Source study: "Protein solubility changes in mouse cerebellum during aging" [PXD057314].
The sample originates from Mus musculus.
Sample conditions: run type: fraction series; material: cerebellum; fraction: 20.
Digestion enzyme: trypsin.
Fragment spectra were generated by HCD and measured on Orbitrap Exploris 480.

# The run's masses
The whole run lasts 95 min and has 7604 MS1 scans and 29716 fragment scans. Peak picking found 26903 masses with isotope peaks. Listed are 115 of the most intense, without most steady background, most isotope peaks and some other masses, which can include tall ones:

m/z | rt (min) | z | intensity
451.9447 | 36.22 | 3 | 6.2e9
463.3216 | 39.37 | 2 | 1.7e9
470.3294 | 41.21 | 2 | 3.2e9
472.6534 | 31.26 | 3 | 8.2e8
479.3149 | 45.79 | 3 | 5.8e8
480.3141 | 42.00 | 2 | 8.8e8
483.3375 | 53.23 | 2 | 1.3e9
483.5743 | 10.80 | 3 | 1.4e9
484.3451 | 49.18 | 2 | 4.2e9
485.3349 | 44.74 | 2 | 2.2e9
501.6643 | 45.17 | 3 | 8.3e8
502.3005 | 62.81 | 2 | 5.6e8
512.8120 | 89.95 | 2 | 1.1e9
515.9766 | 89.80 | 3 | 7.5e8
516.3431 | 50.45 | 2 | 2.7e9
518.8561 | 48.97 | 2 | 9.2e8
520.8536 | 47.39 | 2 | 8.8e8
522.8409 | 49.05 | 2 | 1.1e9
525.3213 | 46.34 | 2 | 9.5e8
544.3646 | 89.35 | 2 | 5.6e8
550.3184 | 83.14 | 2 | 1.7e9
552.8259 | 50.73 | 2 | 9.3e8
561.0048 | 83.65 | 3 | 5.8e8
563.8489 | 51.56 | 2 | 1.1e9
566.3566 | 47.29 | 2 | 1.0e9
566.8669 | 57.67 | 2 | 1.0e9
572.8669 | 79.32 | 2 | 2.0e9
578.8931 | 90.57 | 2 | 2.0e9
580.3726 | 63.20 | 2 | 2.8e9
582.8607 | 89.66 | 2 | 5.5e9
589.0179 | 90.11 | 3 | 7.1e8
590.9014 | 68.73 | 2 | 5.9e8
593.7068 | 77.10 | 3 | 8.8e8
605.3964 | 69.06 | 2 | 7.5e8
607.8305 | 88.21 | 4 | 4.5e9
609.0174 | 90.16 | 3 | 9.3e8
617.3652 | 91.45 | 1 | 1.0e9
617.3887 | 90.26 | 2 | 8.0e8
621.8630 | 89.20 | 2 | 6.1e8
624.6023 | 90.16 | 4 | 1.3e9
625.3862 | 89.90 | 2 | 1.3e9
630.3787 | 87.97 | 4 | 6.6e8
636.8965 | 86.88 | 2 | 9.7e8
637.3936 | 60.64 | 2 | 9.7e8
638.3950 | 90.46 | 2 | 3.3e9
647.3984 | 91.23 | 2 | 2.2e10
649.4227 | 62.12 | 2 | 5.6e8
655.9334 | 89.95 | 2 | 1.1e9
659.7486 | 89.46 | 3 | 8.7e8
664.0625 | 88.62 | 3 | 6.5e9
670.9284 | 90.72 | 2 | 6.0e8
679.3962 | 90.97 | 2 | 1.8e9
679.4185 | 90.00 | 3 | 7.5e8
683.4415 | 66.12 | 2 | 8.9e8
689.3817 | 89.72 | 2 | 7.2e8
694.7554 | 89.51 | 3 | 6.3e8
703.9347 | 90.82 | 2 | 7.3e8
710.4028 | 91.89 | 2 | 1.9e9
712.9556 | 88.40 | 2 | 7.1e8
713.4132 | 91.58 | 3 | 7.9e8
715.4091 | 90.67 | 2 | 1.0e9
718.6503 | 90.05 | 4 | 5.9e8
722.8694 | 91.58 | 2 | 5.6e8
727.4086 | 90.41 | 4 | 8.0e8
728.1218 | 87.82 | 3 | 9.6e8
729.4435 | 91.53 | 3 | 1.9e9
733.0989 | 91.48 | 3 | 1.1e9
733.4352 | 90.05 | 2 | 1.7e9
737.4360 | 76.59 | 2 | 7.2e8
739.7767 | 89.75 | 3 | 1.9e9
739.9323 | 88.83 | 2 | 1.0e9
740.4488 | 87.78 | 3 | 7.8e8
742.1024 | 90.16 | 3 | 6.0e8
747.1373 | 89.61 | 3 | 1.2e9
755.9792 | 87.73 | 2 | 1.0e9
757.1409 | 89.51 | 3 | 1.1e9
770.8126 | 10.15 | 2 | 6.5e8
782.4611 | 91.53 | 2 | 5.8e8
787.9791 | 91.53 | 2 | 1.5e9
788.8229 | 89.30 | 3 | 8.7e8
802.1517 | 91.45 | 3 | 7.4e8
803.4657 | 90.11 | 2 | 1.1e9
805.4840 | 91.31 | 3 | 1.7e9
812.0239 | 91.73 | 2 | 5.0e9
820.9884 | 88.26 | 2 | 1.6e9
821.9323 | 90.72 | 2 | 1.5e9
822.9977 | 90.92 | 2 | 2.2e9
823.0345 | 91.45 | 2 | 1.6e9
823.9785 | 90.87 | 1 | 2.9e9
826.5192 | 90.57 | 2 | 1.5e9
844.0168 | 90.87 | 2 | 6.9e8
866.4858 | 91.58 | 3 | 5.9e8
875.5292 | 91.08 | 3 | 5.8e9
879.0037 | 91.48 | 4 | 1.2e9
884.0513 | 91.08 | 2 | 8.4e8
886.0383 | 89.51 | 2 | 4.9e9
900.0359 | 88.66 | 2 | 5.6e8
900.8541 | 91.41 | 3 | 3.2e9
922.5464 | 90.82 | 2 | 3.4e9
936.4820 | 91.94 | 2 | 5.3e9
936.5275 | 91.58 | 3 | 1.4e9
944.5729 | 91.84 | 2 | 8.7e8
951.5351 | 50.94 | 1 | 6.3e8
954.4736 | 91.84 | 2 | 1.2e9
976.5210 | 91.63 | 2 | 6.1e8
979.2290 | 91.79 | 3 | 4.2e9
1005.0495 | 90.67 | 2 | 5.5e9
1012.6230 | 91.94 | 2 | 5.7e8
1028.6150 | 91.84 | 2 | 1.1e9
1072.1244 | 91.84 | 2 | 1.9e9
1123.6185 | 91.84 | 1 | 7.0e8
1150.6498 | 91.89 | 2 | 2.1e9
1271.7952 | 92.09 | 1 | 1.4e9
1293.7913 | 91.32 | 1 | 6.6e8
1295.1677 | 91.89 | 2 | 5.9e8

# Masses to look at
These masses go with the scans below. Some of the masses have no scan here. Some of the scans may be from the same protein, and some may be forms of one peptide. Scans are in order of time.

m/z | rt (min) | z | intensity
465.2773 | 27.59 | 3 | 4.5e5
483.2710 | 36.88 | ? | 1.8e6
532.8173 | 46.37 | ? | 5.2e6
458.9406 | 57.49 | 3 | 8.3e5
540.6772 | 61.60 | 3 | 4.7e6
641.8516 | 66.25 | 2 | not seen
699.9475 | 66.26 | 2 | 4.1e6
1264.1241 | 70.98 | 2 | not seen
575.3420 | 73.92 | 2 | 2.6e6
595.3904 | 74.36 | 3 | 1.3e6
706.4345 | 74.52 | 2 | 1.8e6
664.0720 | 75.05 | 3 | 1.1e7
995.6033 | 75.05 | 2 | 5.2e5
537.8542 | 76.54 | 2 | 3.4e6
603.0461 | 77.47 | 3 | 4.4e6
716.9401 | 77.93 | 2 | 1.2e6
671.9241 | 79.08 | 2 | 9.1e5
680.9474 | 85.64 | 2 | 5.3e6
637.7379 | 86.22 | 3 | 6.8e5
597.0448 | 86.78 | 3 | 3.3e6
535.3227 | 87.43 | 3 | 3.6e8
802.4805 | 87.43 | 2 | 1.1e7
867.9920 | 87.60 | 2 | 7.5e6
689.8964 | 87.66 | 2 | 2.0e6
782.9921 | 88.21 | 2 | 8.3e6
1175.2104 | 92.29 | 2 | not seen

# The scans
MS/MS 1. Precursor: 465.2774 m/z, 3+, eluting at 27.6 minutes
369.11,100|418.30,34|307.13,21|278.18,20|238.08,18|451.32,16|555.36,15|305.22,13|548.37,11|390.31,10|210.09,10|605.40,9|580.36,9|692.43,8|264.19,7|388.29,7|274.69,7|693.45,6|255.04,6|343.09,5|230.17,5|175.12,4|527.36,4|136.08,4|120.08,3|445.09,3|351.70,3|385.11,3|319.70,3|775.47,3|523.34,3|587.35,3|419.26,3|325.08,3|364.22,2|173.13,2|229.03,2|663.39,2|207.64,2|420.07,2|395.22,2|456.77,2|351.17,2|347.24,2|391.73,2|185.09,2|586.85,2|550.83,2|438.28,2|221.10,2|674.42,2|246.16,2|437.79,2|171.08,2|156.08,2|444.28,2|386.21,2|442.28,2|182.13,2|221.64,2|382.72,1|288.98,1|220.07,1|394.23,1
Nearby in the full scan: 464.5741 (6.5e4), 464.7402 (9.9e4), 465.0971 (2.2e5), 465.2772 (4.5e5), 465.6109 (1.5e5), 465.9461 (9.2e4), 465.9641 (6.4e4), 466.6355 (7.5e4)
What it could be:
* (+304.21)-IHM(+15.99)SGPK(+304.21) (99%)
Peak annotations: 274.69 (y2++) | 278.18 (b2++) | 305.22 (whole tag) | 351.70 (b3++) | 386.21 (b4-H2O++) | 390.31 (a1+) | 395.22 (b4++) | 418.30 (b1+) | 451.32 (y1+) | 527.36 (a2+) | 548.37 (y2+) | 555.36 (b2+) | 605.40 (y3+) | 674.42 (y4-H2O+) | 692.43 (y4+) | 775.47 (y5-CH4SO+)

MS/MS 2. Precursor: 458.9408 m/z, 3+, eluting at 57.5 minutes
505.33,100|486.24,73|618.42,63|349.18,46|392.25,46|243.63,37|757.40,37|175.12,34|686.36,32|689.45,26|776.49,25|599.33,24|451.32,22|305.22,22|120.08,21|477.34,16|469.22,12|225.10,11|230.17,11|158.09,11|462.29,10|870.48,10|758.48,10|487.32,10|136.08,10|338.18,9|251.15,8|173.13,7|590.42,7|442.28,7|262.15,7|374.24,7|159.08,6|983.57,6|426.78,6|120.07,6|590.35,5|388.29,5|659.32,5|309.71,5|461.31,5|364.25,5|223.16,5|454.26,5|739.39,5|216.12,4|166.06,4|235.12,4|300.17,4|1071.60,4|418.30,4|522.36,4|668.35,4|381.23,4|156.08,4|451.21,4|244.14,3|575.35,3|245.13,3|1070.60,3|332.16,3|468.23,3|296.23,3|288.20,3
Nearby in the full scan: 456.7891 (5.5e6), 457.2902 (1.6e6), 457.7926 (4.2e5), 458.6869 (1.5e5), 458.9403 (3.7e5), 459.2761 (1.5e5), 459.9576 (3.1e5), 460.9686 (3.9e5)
What it could be:
* (+304.21)-SLLASLHSSR (99%)
Peak annotations: 158.09 (y1-NH3+) | 159.08 (int AS) | 175.12 (y1+) | 223.16 (int LH-CO) | 225.10 (int HS) | 243.63 (y4++) | 244.14 (y2-H2O+) | 245.13 (y2-NH3+) | 251.15 (int LH) | 262.15 (y2+) | 300.17 (y5++) | 305.22 (whole tag) | 332.16 (y3-NH3+) | 338.18 (int SLH) | 349.18 (y3+) | 364.25 (a1+) | 392.25 (b1+) | 468.23 (y4-H2O+) | 469.22 (y4-NH3+) | 477.34 (a2+) | 486.24 (y4+) | 487.32 (b2-H2O+) | 505.33 (b2+) | 590.42 (a3+) | 599.33 (y5+) | 618.42 (b3+) | 668.35 (y6-H2O+) | 686.36 (y6+) | 689.45 (b4+) | 739.39 (y7-H2O+) | 757.40 (y7+) | 758.48 (b5-H2O+) | 776.49 (b5+) | 870.48 (y8+) | 983.57 (y9+)

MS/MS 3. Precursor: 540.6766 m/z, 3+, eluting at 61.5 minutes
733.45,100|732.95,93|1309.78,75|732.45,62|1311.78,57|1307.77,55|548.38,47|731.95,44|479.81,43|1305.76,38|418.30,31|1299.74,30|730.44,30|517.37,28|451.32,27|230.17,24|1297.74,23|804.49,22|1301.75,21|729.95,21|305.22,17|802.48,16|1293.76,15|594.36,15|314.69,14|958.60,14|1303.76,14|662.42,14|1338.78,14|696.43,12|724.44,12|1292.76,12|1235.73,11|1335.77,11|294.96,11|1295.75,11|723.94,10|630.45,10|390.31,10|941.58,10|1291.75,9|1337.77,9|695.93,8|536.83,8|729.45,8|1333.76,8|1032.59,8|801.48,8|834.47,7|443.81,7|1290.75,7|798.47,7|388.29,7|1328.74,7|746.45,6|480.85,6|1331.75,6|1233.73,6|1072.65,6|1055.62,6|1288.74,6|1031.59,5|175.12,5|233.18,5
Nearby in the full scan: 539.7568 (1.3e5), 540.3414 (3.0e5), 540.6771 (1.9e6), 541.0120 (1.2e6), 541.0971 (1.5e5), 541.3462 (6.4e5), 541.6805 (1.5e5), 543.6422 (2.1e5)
What it could be:
* (+304.21)-IVLRGDNPK(+304.21) (99%)
Peak annotations: 305.22 (whole tag) | 390.31 (a1+) | 418.30 (b1+) | 451.32 (y1+) | 479.81 (b6++) | 517.37 (b2+) | 536.83 (b7++) | 548.38 (y2+) | 630.45 (b3+) | 662.42 (y3+) | 834.47 (y5+) | 941.58 (b6-NH3+) | 958.60 (b6+) | 1055.62 (b7-NH3+) | 1072.65 (b7+)

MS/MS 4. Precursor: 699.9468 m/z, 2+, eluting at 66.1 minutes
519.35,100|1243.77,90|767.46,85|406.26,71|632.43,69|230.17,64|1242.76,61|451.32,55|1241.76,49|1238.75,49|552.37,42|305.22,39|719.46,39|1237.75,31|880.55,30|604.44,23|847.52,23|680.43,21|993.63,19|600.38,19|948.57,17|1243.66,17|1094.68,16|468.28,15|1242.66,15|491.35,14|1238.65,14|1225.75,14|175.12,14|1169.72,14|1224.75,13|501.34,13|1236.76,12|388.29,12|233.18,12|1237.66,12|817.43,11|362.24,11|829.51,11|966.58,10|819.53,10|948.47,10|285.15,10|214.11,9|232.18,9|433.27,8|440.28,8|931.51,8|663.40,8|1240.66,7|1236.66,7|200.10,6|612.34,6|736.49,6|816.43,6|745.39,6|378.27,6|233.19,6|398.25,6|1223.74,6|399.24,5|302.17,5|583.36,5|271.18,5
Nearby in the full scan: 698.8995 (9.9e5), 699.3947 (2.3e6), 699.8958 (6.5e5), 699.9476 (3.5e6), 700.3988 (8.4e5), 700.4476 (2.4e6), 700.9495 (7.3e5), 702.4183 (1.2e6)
What it could be:
* (+304.21)-TLISQTK(+304.21) (99%)
Peak annotations: 305.22 (whole tag) | 378.27 (a1+) | 406.26 (b1+) | 451.32 (y1+) | 491.35 (a2+) | 501.34 (b2-H2O+) | 519.35 (b2+) | 552.37 (y2+) | 604.44 (a3+) | 632.43 (b3+) | 663.40 (y3-NH3+) | 680.43 (y3+) | 719.46 (b4+) | 767.46 (y4+) | 819.53 (a5+) | 829.51 (b5-H2O+) | 847.52 (b5+) | 880.55 (y5+) | 948.57 (b6+) | 993.63 (y6+)

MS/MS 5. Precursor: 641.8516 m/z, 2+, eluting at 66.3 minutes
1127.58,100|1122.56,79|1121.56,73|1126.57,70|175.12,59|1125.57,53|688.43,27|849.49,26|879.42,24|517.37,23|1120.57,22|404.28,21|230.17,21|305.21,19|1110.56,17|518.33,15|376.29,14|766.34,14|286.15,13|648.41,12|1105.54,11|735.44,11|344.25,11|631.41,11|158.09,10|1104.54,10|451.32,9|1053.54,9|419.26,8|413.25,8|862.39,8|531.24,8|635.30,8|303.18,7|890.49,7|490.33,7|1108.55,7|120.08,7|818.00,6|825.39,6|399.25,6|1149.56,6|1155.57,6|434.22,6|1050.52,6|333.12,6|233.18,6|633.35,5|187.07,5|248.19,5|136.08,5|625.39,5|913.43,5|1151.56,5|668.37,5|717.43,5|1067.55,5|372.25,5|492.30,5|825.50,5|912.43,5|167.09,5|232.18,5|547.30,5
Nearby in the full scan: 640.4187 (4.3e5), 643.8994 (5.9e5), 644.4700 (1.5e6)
What it could be:
* (+304.21)-VLMSNMQR (99%)
Peak annotations: 158.09 (y1-NH3+) | 175.12 (y1+) | 286.15 (y2-NH3+) | 303.18 (y2+) | 305.21 (whole tag) | 333.12 (int MSN) | 376.29 (a1+) | 404.28 (b1+) | 434.22 (y3+) | 517.37 (b2+) | 531.24 (y4-NH3+) | 635.30 (y5+) | 648.41 (b3+) | 717.43 (b4-H2O+) | 735.44 (b4+) | 766.34 (y6+) | 849.49 (b5+) | 862.39 (y7-NH3+) | 879.42 (y7+)

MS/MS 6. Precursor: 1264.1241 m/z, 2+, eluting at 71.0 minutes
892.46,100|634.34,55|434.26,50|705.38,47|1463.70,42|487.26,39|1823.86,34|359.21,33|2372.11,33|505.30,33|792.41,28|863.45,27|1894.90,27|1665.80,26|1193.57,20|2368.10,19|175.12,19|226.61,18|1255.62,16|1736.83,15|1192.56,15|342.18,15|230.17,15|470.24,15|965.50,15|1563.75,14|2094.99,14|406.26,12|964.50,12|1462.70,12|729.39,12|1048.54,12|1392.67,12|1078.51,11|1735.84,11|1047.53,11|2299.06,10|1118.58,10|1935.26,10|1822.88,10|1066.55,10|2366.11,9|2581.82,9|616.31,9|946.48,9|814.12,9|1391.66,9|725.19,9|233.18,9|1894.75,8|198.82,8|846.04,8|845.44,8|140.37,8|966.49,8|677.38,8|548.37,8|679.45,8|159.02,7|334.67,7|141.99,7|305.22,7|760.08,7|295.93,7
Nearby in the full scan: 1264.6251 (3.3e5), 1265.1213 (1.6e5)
What it could be:
* (+304.21)-EAEASATTAQAGGADYLEQPSR (99%)
Peak annotations: 175.12 (y1+) | 305.22 (whole tag) | 342.18 (y3-NH3+) | 359.21 (y3+) | 406.26 (a1+) | 434.26 (b1+) | 470.24 (y4-NH3+) | 487.26 (y4+) | 505.30 (b2+) | 616.31 (y5+) | 634.34 (b3+) | 677.38 (a4+) | 705.38 (b4+) | 729.39 (y6+) | 792.41 (b5+) | 845.44 (b6-H2O+) | 863.45 (b6+) | 892.46 (y7+) | 946.48 (b7-H2O+) | 964.50 (b7+) | 965.50 (b7+ iso1) | 1047.53 (b8-H2O+) | 1048.54 (b8-H2O+ iso1) | 1078.51 (y9+) | 1118.58 (b9-H2O+) | 1192.56 (y11+) | 1193.57 (y11+ iso1) | 1255.62 (p-NH3++) | 1391.66 (y13+) | 1392.67 (y13+ iso1) | 1462.70 (y14+) | 1563.75 (y15+) | 1735.84 (y17+) | 1736.83 (y17+ iso1) | 1822.88 (y18+) | 1894.90 (b17-NH3+)

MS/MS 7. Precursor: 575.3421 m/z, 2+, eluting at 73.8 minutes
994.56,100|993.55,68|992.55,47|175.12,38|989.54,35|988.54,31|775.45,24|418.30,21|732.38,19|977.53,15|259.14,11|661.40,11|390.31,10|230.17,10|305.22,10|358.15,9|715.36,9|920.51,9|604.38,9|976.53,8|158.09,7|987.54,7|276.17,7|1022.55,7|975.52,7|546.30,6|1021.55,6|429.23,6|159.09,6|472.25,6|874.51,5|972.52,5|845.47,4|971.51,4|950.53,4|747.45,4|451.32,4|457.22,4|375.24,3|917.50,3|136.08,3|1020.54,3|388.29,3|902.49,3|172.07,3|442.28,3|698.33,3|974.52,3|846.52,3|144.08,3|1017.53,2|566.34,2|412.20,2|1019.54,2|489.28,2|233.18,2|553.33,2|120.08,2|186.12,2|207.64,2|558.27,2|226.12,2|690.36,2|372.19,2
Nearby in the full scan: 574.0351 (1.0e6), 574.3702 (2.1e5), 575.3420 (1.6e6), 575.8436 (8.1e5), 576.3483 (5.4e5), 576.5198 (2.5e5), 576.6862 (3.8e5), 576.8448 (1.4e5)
What it could be:
* (+304.21)-IWGNVTR (99%)
Peak annotations: 158.09 (y1-NH3+) | 159.09 (Imm-W) | 175.12 (y1+) | 259.14 (y2-NH3+) | 276.17 (y2+) | 305.22 (whole tag) | 358.15 (int WGN) | 372.19 (int GNVT) | 375.24 (y3+) | 390.31 (a1+) | 418.30 (b1+) | 457.22 (int WGNV) | 472.25 (y4-NH3+) | 489.28 (y4+) | 546.30 (y5+) | 566.34 (p-H2O++) | 604.38 (b2+) | 661.40 (b3+) | 715.36 (y6-NH3+) | 732.38 (y6+) | 747.45 (a4+) | 775.45 (b4+) | 846.52 (a5+) | 874.51 (b5+)

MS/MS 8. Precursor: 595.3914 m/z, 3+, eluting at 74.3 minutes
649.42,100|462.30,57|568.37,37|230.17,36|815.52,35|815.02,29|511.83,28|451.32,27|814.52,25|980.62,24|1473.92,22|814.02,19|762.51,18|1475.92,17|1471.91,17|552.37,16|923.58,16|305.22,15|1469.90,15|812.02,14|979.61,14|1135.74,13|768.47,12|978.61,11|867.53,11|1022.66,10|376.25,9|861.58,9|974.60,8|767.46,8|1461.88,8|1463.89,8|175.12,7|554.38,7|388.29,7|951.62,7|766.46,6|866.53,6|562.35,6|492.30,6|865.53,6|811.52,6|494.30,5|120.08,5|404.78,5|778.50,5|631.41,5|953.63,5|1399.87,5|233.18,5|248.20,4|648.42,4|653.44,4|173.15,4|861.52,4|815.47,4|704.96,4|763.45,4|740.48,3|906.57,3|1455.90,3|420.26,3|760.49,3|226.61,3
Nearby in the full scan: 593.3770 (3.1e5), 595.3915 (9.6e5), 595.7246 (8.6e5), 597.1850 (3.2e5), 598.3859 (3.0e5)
What it could be:
* (+304.21)-AK(+304.21)DVLPTK(+304.21) (99%)
Peak annotations: 305.22 (whole tag) | 376.25 (b1+) | 404.78 (b2++) | 451.32 (y1+) | 462.30 (b3++) | 511.83 (b4++) | 552.37 (y2+) | 568.37 (b5++) | 631.41 (y3-H2O+) | 649.42 (y3+) | 704.96 (y7++) | 760.49 (int K(+304.21)DVL) | 762.51 (y4+) | 861.58 (y5+) | 923.58 (b3+) | 1022.66 (b4+) | 1135.74 (b5+)

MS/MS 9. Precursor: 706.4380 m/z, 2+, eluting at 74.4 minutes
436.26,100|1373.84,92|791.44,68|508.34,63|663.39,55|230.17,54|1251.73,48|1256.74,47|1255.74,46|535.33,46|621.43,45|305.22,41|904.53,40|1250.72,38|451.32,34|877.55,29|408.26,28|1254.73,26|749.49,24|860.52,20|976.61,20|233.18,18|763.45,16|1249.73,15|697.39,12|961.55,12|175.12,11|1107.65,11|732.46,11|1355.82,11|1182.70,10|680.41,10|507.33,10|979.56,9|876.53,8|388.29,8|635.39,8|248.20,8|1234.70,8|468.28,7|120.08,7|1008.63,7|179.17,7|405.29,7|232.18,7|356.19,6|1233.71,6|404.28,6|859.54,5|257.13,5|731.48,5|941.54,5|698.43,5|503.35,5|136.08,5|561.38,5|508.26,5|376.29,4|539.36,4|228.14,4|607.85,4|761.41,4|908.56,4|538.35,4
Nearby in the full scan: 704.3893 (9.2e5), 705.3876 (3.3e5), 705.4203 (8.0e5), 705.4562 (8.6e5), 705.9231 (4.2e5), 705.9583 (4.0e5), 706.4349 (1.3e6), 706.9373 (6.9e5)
What it could be:
* (+304.21)-MVQQLGK(+304.21) (99%)
Peak annotations: 228.14 (int VQ) | 257.13 (int QQ) | 305.22 (whole tag) | 356.19 (int VQQ) | 408.26 (a1+) | 436.26 (b1+) | 451.32 (y1+) | 507.33 (a2+) | 508.34 (y2+) | 535.33 (b2+) | 621.43 (y3+) | 635.39 (a3+) | 663.39 (b3+) | 731.48 (y4-H2O+) | 732.46 (y4-NH3+) | 749.49 (y4+) | 763.45 (a4+) | 791.44 (b4+) | 860.52 (y5-NH3+) | 876.53 (a5+) | 877.55 (y5+) | 904.53 (b5+) | 961.55 (b6+) | 976.61 (y6+)

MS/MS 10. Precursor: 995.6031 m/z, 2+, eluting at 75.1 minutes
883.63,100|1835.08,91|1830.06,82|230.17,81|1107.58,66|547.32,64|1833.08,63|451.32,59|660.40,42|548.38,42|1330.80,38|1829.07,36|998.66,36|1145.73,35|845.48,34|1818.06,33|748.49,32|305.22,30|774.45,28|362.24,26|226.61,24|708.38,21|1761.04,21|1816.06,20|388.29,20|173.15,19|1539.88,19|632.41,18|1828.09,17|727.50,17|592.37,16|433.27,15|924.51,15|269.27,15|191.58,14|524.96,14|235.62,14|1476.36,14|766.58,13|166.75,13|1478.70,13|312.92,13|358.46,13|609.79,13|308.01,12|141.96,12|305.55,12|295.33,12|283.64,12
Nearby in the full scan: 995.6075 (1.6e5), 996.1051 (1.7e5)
What it could be:
* (+304.21)-GANINAFDK(+304.21)K(+304.21) (99%)
Peak annotations: 305.22 (whole tag) | 362.24 (b1+) | 433.27 (b2+) | 451.32 (y1+) | 547.32 (b3+) | 632.41 (a4+) | 660.40 (b4+) | 774.45 (b5+) | 845.48 (b6+) | 883.63 (y2+) | 998.66 (y3+) | 1107.58 (b8+) | 1145.73 (y4+) | 1330.80 (y6+) | 1539.88 (b9+)

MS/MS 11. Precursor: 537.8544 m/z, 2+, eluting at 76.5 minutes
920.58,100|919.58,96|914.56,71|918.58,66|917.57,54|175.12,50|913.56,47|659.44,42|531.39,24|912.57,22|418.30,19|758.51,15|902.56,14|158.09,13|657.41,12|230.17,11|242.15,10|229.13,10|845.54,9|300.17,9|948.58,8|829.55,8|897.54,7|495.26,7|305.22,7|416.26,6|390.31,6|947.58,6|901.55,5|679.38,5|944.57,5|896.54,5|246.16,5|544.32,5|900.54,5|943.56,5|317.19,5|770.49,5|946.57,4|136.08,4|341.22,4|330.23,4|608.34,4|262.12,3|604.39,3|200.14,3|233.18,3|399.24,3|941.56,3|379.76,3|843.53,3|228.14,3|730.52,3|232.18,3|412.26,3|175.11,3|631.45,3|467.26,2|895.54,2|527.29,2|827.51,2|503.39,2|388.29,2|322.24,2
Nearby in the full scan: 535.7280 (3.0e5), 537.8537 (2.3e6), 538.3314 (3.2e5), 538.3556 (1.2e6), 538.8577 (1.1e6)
What it could be:
* (+304.21)-LLQVAAR (99%)
Peak annotations: 158.09 (y1-NH3+) | 175.12 (y1+) | 229.13 (y2-NH3+) | 242.15 (int VAA) | 246.16 (y2+) | 300.17 (y3-NH3+) | 305.22 (whole tag) | 317.19 (y3+) | 341.22 (int LQV) | 390.31 (a1+) | 399.24 (y4-NH3+) | 412.26 (int LQVA) | 416.26 (y4+) | 418.30 (b1+) | 503.39 (a2+) | 527.29 (y5-NH3+) | 531.39 (b2+) | 544.32 (y5+) | 631.45 (a3+) | 657.41 (y6+) | 659.44 (b3+) | 730.52 (a4+) | 758.51 (b4+) | 829.55 (b5+)

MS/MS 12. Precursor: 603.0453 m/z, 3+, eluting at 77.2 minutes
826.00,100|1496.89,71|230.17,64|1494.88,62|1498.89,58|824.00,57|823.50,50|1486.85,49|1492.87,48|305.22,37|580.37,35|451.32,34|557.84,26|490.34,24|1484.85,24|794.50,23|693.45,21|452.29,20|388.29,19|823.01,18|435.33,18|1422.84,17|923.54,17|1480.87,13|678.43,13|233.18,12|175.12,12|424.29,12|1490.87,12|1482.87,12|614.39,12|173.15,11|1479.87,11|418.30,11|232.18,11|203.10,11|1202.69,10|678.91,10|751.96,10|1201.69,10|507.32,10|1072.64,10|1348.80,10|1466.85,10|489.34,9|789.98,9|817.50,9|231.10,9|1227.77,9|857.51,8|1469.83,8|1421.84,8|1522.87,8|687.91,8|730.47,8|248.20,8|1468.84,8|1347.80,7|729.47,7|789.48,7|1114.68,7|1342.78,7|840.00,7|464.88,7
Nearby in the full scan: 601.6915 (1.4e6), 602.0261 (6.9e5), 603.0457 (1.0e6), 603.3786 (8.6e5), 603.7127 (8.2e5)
What it could be:
* (+304.21)-FK(+304.21)ETIEK(+304.21) (99%)
Peak annotations: 305.22 (whole tag) | 424.29 (a1+) | 451.32 (y1+) | 452.29 (b1+) | 507.32 (b3++) | 557.84 (b4++) | 580.37 (y2+) | 614.39 (b5++) | 678.43 (y6++) | 678.91 (b6++) | 693.45 (y3+) | 794.50 (y4+) | 923.54 (y5+) | 1114.68 (b4+) | 1227.77 (b5+)

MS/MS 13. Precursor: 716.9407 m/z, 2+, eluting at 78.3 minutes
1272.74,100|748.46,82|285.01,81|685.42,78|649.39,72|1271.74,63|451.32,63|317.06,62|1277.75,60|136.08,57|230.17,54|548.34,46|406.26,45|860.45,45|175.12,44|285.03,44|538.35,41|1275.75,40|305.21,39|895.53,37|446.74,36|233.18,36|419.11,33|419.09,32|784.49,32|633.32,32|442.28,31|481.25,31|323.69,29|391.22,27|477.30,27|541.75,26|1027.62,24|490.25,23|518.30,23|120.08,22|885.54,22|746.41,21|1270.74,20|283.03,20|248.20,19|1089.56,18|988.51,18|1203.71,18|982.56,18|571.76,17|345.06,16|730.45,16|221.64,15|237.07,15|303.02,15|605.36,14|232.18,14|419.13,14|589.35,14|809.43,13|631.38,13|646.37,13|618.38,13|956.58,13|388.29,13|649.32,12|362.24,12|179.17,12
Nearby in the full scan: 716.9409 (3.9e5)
What it could be:
* (+304.21)-TAATVFSK(+304.21) (99%)
Peak annotations: 120.08 (Imm-F) | 305.21 (whole tag) | 406.26 (b1+) | 451.32 (y1+) | 477.30 (b2+) | 538.35 (y2+) | 548.34 (b3+) | 631.38 (b4-H2O+) | 649.39 (b4+) | 685.42 (y3+) | 730.45 (b5-H2O+) | 748.46 (b5+) | 784.49 (y4+) | 885.54 (y5+) | 895.53 (b6+) | 956.58 (y6+) | 982.56 (b7+) | 1027.62 (y7+)

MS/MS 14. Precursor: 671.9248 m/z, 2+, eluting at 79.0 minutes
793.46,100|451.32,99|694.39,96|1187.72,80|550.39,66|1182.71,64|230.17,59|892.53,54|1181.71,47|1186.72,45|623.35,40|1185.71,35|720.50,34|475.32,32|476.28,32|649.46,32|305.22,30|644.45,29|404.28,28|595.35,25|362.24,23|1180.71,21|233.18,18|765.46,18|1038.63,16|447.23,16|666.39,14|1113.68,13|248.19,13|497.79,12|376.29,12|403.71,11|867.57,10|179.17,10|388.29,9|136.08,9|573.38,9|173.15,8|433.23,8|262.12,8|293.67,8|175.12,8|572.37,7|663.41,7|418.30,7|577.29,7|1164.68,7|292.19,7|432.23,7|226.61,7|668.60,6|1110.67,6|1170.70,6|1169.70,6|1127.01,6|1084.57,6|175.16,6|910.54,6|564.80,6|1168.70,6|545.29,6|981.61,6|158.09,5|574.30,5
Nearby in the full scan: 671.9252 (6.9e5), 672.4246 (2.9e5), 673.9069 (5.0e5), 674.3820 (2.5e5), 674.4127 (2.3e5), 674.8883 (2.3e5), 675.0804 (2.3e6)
What it could be:
* (+304.21)-GNFAVVK(+304.21) (99%)
Peak annotations: 262.12 (int NF) | 305.22 (whole tag) | 362.24 (b1+) | 432.23 (int NFAV) | 451.32 (y1+) | 476.28 (b2+) | 550.39 (y2+) | 595.35 (a3+) | 623.35 (b3+) | 649.46 (y3+) | 663.41 (p-NH3++) | 666.39 (a4+) | 694.39 (b4+) | 720.50 (y4+) | 765.46 (a5+) | 793.46 (b5+) | 867.57 (y5+) | 892.53 (b6+) | 981.61 (y6+)

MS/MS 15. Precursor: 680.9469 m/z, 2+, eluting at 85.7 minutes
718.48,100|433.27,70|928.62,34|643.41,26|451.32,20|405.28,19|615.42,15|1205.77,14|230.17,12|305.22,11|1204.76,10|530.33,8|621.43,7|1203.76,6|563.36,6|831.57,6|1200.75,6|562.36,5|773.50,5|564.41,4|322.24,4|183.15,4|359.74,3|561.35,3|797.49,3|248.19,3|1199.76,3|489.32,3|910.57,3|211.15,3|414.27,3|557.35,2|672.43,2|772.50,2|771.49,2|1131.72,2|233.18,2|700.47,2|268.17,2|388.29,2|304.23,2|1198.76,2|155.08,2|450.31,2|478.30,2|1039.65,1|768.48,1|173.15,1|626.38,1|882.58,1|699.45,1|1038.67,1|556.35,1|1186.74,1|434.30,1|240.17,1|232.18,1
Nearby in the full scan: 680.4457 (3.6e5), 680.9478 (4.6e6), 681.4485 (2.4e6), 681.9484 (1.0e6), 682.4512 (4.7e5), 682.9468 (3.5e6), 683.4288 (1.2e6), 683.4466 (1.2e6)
What it could be:
* (+304.21)-QPLPGLK(+304.21) (99%)
Peak annotations: 155.08 (int PG) | 183.15 (int PL-CO) | 211.15 (int PL) | 268.17 (int LPG) | 305.22 (whole tag) | 359.74 (y4++) | 405.28 (a1+) | 433.27 (b1+) | 434.30 (y1-NH3+) | 451.32 (y1+) | 478.30 (int PLPGL) | 530.33 (b2+) | 564.41 (y2+) | 615.42 (a3+) | 621.43 (y3+) | 626.38 (b3-NH3+) | 643.41 (b3+) | 672.43 (p-NH3++) | 700.47 (y4-H2O+) | 718.48 (y4+) | 797.49 (b5+) | 831.57 (y5+) | 882.58 (a6+) | 910.57 (b6+) | 928.62 (y6+)

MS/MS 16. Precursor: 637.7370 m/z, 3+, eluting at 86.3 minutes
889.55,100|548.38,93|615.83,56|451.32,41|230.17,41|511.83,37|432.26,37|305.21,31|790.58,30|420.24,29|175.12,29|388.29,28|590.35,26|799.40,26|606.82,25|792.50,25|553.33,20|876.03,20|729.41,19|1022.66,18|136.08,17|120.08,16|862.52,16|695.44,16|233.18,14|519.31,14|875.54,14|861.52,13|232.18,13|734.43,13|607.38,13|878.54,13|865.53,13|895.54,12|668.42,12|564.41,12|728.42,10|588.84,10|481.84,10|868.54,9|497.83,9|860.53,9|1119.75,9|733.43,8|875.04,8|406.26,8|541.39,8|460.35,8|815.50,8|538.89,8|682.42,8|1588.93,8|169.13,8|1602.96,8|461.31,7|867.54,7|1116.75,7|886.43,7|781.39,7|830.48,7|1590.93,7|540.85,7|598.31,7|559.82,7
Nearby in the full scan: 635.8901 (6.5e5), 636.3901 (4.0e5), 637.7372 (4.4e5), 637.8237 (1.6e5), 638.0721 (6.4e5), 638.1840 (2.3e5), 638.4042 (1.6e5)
What it could be:
* (+304.21)-DVAK(+304.21)PPFPK(+304.21) (99%)
Peak annotations: 120.08 (Imm-F) | 305.21 (whole tag) | 420.24 (b1+) | 451.32 (y1+) | 511.83 (b4++) | 519.31 (b2+) | 548.38 (y2+) | 590.35 (b3+) | 682.42 (b7++) | 695.44 (y3+) | 792.50 (y4+) | 889.55 (y5+) | 1022.66 (b4+)

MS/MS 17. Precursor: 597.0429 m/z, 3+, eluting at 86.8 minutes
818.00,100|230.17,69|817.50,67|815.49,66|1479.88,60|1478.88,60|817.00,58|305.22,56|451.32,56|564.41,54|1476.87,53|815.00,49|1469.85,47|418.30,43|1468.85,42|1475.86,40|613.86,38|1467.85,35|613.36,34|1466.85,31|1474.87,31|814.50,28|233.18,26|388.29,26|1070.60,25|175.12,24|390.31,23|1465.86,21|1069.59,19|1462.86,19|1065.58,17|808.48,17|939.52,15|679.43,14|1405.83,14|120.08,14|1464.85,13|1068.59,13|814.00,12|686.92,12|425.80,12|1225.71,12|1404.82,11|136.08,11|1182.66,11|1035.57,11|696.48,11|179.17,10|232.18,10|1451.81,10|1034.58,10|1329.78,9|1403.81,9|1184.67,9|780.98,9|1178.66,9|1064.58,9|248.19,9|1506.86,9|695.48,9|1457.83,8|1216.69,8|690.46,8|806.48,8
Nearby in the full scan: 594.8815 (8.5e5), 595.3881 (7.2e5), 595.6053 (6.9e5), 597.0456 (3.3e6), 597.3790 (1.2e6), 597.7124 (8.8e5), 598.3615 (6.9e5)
What it could be:
* (+304.21)-LK(+304.21)MEDIK(+304.21) (99%)
Peak annotations: 305.22 (whole tag) | 390.31 (a1+) | 418.30 (b1+) | 425.80 (b2++) | 451.32 (y1+) | 564.41 (y2+) | 613.36 (b5++) | 613.86 (b5++ iso1) | 679.43 (y3+) | 808.48 (y4+) | 939.52 (y5+) | 1225.71 (b5+)

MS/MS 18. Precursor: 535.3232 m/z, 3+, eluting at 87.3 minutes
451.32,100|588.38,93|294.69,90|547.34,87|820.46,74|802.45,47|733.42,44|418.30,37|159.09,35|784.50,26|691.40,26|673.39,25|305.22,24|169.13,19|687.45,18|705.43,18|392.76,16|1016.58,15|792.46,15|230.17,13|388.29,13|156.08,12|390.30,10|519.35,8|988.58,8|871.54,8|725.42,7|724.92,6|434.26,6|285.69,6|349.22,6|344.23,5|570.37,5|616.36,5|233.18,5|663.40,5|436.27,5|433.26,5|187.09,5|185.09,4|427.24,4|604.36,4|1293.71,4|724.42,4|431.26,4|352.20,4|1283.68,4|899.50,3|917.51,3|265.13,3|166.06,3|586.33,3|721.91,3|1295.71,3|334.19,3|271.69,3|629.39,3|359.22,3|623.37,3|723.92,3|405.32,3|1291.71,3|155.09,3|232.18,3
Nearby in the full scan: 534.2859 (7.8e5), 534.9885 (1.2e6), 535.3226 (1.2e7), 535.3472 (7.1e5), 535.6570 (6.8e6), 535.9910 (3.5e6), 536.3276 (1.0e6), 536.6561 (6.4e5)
What it could be:
* (+304.21)-LEWSPVHK(+304.21) (99%)
Peak annotations: 159.09 (Imm-W) | 185.09 (int SP) | 294.69 (y2++) | 305.22 (whole tag) | 334.19 (int PVH) | 344.23 (y3++) | 390.30 (a1+) | 392.76 (y4++) | 418.30 (b1+) | 436.27 (y5++) | 451.32 (y1+) | 519.35 (a2+) | 547.34 (b2+) | 570.37 (y2-H2O+) | 588.38 (y2+) | 687.45 (y3+) | 705.43 (a3+) | 733.42 (b3+) | 784.50 (y4+) | 792.46 (a4+) | 802.45 (b4-H2O+) | 820.46 (b4+) | 871.54 (y5+) | 899.50 (b5-H2O+) | 917.51 (b5+) | 988.58 (a6+) | 1016.58 (b6+)

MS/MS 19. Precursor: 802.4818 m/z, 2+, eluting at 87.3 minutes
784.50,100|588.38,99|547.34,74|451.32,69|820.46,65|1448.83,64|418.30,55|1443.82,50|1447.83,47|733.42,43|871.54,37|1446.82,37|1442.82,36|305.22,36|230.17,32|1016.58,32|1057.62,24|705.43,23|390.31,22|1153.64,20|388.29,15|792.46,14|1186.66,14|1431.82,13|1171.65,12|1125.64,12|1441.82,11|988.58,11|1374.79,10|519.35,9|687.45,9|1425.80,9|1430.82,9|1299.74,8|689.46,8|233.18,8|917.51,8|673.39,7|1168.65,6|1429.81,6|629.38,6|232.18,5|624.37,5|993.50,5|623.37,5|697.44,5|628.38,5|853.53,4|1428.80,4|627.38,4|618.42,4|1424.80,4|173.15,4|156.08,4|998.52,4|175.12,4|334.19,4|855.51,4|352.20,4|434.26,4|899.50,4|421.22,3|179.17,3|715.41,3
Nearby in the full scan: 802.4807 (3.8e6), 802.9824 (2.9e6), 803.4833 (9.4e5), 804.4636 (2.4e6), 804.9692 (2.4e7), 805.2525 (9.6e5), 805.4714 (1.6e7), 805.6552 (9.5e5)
The same neutral mass as scan 18, at another charge and at about the same time. Shared peaks include scan 18's b4+, b5+, b6+, y1+, y2+, y3+, y4+ and y5+.
What it could be:
* (+304.21)-LEWSPVHK(+304.21) (99%)
Peak annotations: 305.22 (whole tag) | 334.19 (int PVH) | 390.31 (a1+) | 418.30 (b1+) | 421.22 (int SPVH) | 451.32 (y1+) | 519.35 (a2+) | 547.34 (b2+) | 588.38 (y2+) | 687.45 (y3+) | 705.43 (a3+) | 715.41 (b3-H2O+) | 733.42 (b3+) | 784.50 (y4+) | 792.46 (a4+) | 820.46 (b4+) | 853.53 (y5-H2O+) | 871.54 (y5+) | 899.50 (b5-H2O+) | 917.51 (b5+) | 988.58 (a6+) | 1016.58 (b6+) | 1057.62 (y6+) | 1125.64 (a7+) | 1153.64 (b7+) | 1168.65 (y7-H2O+) | 1186.66 (y7+)

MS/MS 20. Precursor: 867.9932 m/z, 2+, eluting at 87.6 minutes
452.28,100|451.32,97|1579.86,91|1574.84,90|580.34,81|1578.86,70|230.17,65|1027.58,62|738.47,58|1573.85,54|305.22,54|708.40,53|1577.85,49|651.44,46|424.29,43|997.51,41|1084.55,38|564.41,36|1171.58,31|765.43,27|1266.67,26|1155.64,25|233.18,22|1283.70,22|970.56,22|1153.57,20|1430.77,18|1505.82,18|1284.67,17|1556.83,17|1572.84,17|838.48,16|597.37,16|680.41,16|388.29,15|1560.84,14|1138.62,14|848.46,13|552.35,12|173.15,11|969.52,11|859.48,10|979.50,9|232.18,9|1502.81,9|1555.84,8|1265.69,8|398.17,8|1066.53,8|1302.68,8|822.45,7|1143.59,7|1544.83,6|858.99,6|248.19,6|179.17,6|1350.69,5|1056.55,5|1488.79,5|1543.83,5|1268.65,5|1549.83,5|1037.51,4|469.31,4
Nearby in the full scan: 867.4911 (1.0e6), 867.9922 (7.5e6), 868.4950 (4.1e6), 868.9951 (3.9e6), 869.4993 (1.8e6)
What it could be:
* (+304.21)-FQQGTMSSLK(+304.21) (99%)
Peak annotations: 305.22 (whole tag) | 424.29 (a1+) | 451.32 (y1+) | 452.28 (b1+) | 552.35 (a2+) | 564.41 (y2+) | 580.34 (b2+) | 651.44 (y3+) | 680.41 (a3+) | 708.40 (b3+) | 738.47 (y4+) | 765.43 (b4+) | 848.46 (b5-H2O+) | 858.99 (p-H2O++) | 859.48 (p-NH3++) | 969.52 (a6+) | 970.56 (y6+) | 979.50 (b6-H2O+) | 997.51 (b6+) | 1027.58 (y7+) | 1056.55 (a7+) | 1066.53 (b7-H2O+) | 1084.55 (b7+) | 1138.62 (y8-NH3+) | 1143.59 (a8+) | 1153.57 (b8-H2O+) | 1155.64 (y8+) | 1171.58 (b8+) | 1265.69 (y9-H2O+) | 1283.70 (y9+) | 1284.67 (b9+)

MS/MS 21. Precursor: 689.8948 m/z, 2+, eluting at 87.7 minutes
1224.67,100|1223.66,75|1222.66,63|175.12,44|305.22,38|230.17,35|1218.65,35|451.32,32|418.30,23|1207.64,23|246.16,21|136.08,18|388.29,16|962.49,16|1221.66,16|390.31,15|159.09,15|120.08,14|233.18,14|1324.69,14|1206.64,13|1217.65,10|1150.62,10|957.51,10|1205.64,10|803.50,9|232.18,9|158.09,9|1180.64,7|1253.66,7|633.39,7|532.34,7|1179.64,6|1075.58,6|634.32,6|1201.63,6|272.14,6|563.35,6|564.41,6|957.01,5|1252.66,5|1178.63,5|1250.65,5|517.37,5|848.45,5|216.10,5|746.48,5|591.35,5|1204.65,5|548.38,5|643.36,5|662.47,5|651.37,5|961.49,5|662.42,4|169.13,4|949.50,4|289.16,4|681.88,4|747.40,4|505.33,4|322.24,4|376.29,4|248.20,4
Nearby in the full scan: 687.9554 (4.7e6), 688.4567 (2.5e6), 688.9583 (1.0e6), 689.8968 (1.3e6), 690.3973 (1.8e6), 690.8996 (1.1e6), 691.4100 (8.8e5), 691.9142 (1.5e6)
What it could be:
* (+304.21)-INTLGWTNR (99%)
Peak annotations: 158.09 (y1-NH3+) | 159.09 (Imm-W) | 175.12 (y1+) | 272.14 (y2-NH3+) | 289.16 (y2+) | 305.22 (whole tag) | 390.31 (a1+) | 418.30 (b1+) | 532.34 (b2+) | 633.39 (b3+) | 746.48 (b4+) | 803.50 (b5+) | 961.49 (y8+)

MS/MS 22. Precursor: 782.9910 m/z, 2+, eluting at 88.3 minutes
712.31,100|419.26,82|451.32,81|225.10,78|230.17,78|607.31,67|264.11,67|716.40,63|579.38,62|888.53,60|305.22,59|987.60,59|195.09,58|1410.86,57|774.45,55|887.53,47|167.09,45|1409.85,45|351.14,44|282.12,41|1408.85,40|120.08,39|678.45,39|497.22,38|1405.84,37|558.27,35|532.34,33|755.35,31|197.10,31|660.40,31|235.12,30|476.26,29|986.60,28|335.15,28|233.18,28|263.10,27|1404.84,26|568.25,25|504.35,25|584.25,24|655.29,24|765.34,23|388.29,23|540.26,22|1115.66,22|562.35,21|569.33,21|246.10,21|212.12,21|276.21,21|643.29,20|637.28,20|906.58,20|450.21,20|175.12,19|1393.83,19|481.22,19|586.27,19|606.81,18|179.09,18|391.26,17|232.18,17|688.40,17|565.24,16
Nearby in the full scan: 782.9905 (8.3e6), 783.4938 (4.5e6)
What it could be:
* (+304.21)-NIQNLVQK(+304.21) (99%)
Peak annotations: 305.22 (whole tag) | 391.26 (a1+) | 419.26 (b1+) | 451.32 (y1+) | 504.35 (a2+) | 532.34 (b2+) | 562.35 (y2-NH3+) | 579.38 (y2+) | 660.40 (b3+) | 678.45 (y3+) | 774.45 (b4+) | 887.53 (b5+) | 986.60 (b6+)

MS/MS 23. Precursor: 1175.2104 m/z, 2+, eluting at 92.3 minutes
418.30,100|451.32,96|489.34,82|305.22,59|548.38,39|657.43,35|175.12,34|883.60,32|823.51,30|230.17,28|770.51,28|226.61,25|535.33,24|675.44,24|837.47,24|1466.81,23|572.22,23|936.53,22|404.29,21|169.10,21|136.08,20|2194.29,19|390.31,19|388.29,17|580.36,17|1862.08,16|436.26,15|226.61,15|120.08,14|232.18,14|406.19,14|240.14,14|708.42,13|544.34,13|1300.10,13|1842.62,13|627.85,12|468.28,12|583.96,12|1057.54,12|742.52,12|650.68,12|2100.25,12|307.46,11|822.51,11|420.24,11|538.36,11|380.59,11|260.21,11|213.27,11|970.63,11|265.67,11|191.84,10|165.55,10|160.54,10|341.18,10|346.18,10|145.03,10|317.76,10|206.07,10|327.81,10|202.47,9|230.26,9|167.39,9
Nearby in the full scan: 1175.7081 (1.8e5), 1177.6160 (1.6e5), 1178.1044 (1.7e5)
What it could be:
* (+304.21)-IAPALISSGISVVEQEK(+304.21) (90%)
Peak annotations: 240.14 (int APA) | 305.22 (whole tag) | 390.31 (a1+) | 418.30 (b1+) | 451.32 (y1+) | 489.34 (b2+) | 580.36 (y2+) | 657.43 (b4+) | 708.42 (y3+) | 742.52 (a5+) | 770.51 (b5+) | 837.47 (y4+) | 883.60 (b6+) | 936.53 (y5+) | 970.63 (b7+) | 1466.81 (y11+)

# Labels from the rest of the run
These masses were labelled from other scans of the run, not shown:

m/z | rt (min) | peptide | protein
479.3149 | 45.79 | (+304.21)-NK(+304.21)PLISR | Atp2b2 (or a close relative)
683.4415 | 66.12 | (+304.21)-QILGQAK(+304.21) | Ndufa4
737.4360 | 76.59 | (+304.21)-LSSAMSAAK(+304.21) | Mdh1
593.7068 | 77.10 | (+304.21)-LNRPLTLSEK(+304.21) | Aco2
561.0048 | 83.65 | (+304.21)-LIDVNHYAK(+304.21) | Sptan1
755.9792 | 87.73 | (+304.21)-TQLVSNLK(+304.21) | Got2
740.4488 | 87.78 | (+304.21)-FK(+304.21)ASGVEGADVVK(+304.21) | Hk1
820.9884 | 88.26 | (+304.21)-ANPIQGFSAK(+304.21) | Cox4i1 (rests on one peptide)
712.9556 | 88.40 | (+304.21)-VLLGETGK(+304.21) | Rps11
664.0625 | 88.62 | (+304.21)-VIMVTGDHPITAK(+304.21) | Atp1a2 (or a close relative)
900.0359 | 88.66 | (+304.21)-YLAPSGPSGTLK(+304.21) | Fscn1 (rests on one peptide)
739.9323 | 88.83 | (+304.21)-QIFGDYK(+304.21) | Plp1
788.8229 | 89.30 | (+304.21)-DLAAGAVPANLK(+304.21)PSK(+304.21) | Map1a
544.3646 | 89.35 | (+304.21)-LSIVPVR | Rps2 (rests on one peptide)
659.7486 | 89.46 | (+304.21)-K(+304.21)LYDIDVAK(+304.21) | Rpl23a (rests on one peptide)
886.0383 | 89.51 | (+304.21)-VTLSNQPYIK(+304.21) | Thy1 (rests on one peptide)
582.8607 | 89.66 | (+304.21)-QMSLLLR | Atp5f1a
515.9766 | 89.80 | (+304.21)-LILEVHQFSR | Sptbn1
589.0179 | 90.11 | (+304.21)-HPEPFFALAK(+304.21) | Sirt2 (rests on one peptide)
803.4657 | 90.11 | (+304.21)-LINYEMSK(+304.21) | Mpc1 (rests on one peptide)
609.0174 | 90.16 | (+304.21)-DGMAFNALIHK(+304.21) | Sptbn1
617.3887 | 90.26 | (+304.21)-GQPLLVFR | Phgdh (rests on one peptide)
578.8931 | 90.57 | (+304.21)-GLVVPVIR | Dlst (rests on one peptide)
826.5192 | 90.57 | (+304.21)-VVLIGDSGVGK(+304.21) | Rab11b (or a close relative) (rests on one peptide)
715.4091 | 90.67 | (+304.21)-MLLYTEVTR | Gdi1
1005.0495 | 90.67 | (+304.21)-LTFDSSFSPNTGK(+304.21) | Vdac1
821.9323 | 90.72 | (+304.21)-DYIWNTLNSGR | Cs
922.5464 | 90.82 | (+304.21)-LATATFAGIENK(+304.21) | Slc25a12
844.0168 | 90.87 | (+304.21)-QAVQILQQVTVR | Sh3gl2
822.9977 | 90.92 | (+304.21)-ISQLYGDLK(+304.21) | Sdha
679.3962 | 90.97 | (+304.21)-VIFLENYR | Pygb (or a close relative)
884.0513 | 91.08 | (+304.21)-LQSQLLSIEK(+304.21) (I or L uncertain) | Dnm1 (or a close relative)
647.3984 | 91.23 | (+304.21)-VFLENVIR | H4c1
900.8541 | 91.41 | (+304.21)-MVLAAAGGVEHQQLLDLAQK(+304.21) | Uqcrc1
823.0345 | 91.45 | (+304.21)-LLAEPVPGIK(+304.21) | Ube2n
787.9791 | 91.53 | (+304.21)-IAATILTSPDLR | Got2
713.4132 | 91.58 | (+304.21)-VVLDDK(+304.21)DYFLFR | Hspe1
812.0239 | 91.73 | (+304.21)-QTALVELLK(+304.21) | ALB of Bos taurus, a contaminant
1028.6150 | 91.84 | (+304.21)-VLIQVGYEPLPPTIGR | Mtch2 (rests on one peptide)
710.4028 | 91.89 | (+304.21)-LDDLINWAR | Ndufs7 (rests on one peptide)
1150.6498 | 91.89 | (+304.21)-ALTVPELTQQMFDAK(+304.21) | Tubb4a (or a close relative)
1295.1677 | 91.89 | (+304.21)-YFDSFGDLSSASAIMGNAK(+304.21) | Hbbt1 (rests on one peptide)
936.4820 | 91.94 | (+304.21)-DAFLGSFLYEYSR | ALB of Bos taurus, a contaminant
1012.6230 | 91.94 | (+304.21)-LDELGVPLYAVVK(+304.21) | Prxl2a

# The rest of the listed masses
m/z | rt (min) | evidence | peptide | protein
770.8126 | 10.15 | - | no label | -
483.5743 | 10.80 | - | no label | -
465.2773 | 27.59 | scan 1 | (+304.21)-IHM(+15.99)SGPK(+304.21) | Ahnak
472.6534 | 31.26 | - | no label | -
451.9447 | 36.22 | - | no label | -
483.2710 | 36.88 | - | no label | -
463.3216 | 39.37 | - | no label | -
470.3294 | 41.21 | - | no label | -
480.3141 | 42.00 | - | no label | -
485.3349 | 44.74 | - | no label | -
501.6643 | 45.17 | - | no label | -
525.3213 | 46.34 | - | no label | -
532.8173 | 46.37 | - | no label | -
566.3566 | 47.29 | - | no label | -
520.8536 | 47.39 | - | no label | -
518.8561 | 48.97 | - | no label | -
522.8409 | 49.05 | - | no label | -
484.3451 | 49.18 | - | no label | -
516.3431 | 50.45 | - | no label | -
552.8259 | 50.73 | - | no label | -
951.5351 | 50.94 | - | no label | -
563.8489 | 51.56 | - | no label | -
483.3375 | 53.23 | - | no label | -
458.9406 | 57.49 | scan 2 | (+304.21)-SLLASLHSSR | Ubr4
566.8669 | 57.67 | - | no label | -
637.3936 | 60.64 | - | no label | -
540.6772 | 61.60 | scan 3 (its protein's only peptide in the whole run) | (+304.21)-IVLRGDNPK(+304.21) | Spcs3 (rests on one peptide)
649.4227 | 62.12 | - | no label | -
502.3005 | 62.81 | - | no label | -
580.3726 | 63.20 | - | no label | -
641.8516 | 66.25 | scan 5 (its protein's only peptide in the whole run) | (+304.21)-VLMSNMQR | Mtcl3 (rests on one peptide)
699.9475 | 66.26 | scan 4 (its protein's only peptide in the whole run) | (+304.21)-TLISQTK(+304.21) | Map3k4 (rests on one peptide)
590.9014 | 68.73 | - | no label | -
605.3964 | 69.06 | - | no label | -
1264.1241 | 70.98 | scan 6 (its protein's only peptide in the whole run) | (+304.21)-EAEASATTAQAGGADYLEQPSR | Usp25 (rests on one peptide)
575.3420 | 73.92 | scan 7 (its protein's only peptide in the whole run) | (+304.21)-IWGNVTR | Vars1 (rests on one peptide)
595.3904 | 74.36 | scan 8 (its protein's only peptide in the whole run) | (+304.21)-AK(+304.21)DVLPTK(+304.21) | Fhod1 (rests on one peptide)
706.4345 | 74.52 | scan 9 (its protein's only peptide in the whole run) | (+304.21)-MVQQLGK(+304.21) | Abcc4 (rests on one peptide)
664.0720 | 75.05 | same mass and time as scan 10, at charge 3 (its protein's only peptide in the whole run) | (+304.21)-GANINAFDK(+304.21)K(+304.21) | Ankrd44 (or a close relative) (rests on one peptide)
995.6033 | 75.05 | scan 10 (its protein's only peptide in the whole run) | (+304.21)-GANINAFDK(+304.21)K(+304.21) | Ankrd44 (or a close relative) (rests on one peptide)
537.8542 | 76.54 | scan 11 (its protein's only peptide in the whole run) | (+304.21)-LLQVAAR | Gcc1 (rests on one peptide)
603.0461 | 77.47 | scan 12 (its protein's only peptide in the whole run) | (+304.21)-FK(+304.21)ETIEK(+304.21) | Brap (rests on one peptide)
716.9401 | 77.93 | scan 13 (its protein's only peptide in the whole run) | (+304.21)-TAATVFSK(+304.21) | Hycc1 (rests on one peptide)
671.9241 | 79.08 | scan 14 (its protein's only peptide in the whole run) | (+304.21)-GNFAVVK(+304.21) | Dclk2 (or a close relative) (rests on one peptide)
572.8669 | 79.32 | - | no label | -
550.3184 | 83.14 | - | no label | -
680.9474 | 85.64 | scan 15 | (+304.21)-QPLPGLK(+304.21) | Utrn
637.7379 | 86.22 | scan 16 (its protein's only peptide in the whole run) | (+304.21)-DVAK(+304.21)PPFPK(+304.21) | Gzf1 (rests on one peptide)
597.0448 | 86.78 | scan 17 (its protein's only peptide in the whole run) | (+304.21)-LK(+304.21)MEDIK(+304.21) | Rufy1 (rests on one peptide)
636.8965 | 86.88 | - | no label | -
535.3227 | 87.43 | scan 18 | (+304.21)-LEWSPVHK(+304.21) | Atp6v1h
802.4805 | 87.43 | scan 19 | (+304.21)-LEWSPVHK(+304.21) | Atp6v1h
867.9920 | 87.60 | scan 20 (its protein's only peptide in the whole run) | (+304.21)-FQQGTMSSLK(+304.21) | Mvk (rests on one peptide)
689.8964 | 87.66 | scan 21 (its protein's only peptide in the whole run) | (+304.21)-INTLGWTNR | Htt (rests on one peptide)
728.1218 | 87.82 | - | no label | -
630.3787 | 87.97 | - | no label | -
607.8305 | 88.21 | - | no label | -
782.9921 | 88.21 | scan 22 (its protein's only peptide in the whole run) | (+304.21)-NIQNLVQK(+304.21) | Ciao3 (rests on one peptide)
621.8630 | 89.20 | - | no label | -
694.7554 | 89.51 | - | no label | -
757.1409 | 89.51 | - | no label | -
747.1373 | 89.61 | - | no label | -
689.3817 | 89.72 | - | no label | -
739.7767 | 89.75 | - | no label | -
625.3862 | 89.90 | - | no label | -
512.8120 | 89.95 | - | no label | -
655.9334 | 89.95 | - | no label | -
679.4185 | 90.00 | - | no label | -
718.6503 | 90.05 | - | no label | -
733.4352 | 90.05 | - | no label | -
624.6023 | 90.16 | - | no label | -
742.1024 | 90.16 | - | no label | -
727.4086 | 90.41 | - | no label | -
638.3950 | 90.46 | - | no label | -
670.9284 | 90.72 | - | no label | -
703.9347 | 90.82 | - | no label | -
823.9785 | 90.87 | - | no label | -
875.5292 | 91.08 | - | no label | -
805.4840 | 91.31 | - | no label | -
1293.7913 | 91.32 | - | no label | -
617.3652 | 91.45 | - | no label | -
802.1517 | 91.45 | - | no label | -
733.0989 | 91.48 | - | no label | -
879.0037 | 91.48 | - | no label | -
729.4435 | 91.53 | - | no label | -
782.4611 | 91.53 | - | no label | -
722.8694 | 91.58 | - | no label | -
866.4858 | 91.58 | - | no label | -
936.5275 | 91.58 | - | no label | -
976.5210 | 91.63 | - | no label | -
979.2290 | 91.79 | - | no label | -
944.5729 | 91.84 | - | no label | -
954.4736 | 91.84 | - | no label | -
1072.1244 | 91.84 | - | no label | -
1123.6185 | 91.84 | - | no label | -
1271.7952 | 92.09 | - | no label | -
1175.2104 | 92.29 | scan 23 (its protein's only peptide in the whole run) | (+304.21)-IAPALISSGISVVEQEK(+304.21) | Eno2 (rests on one peptide)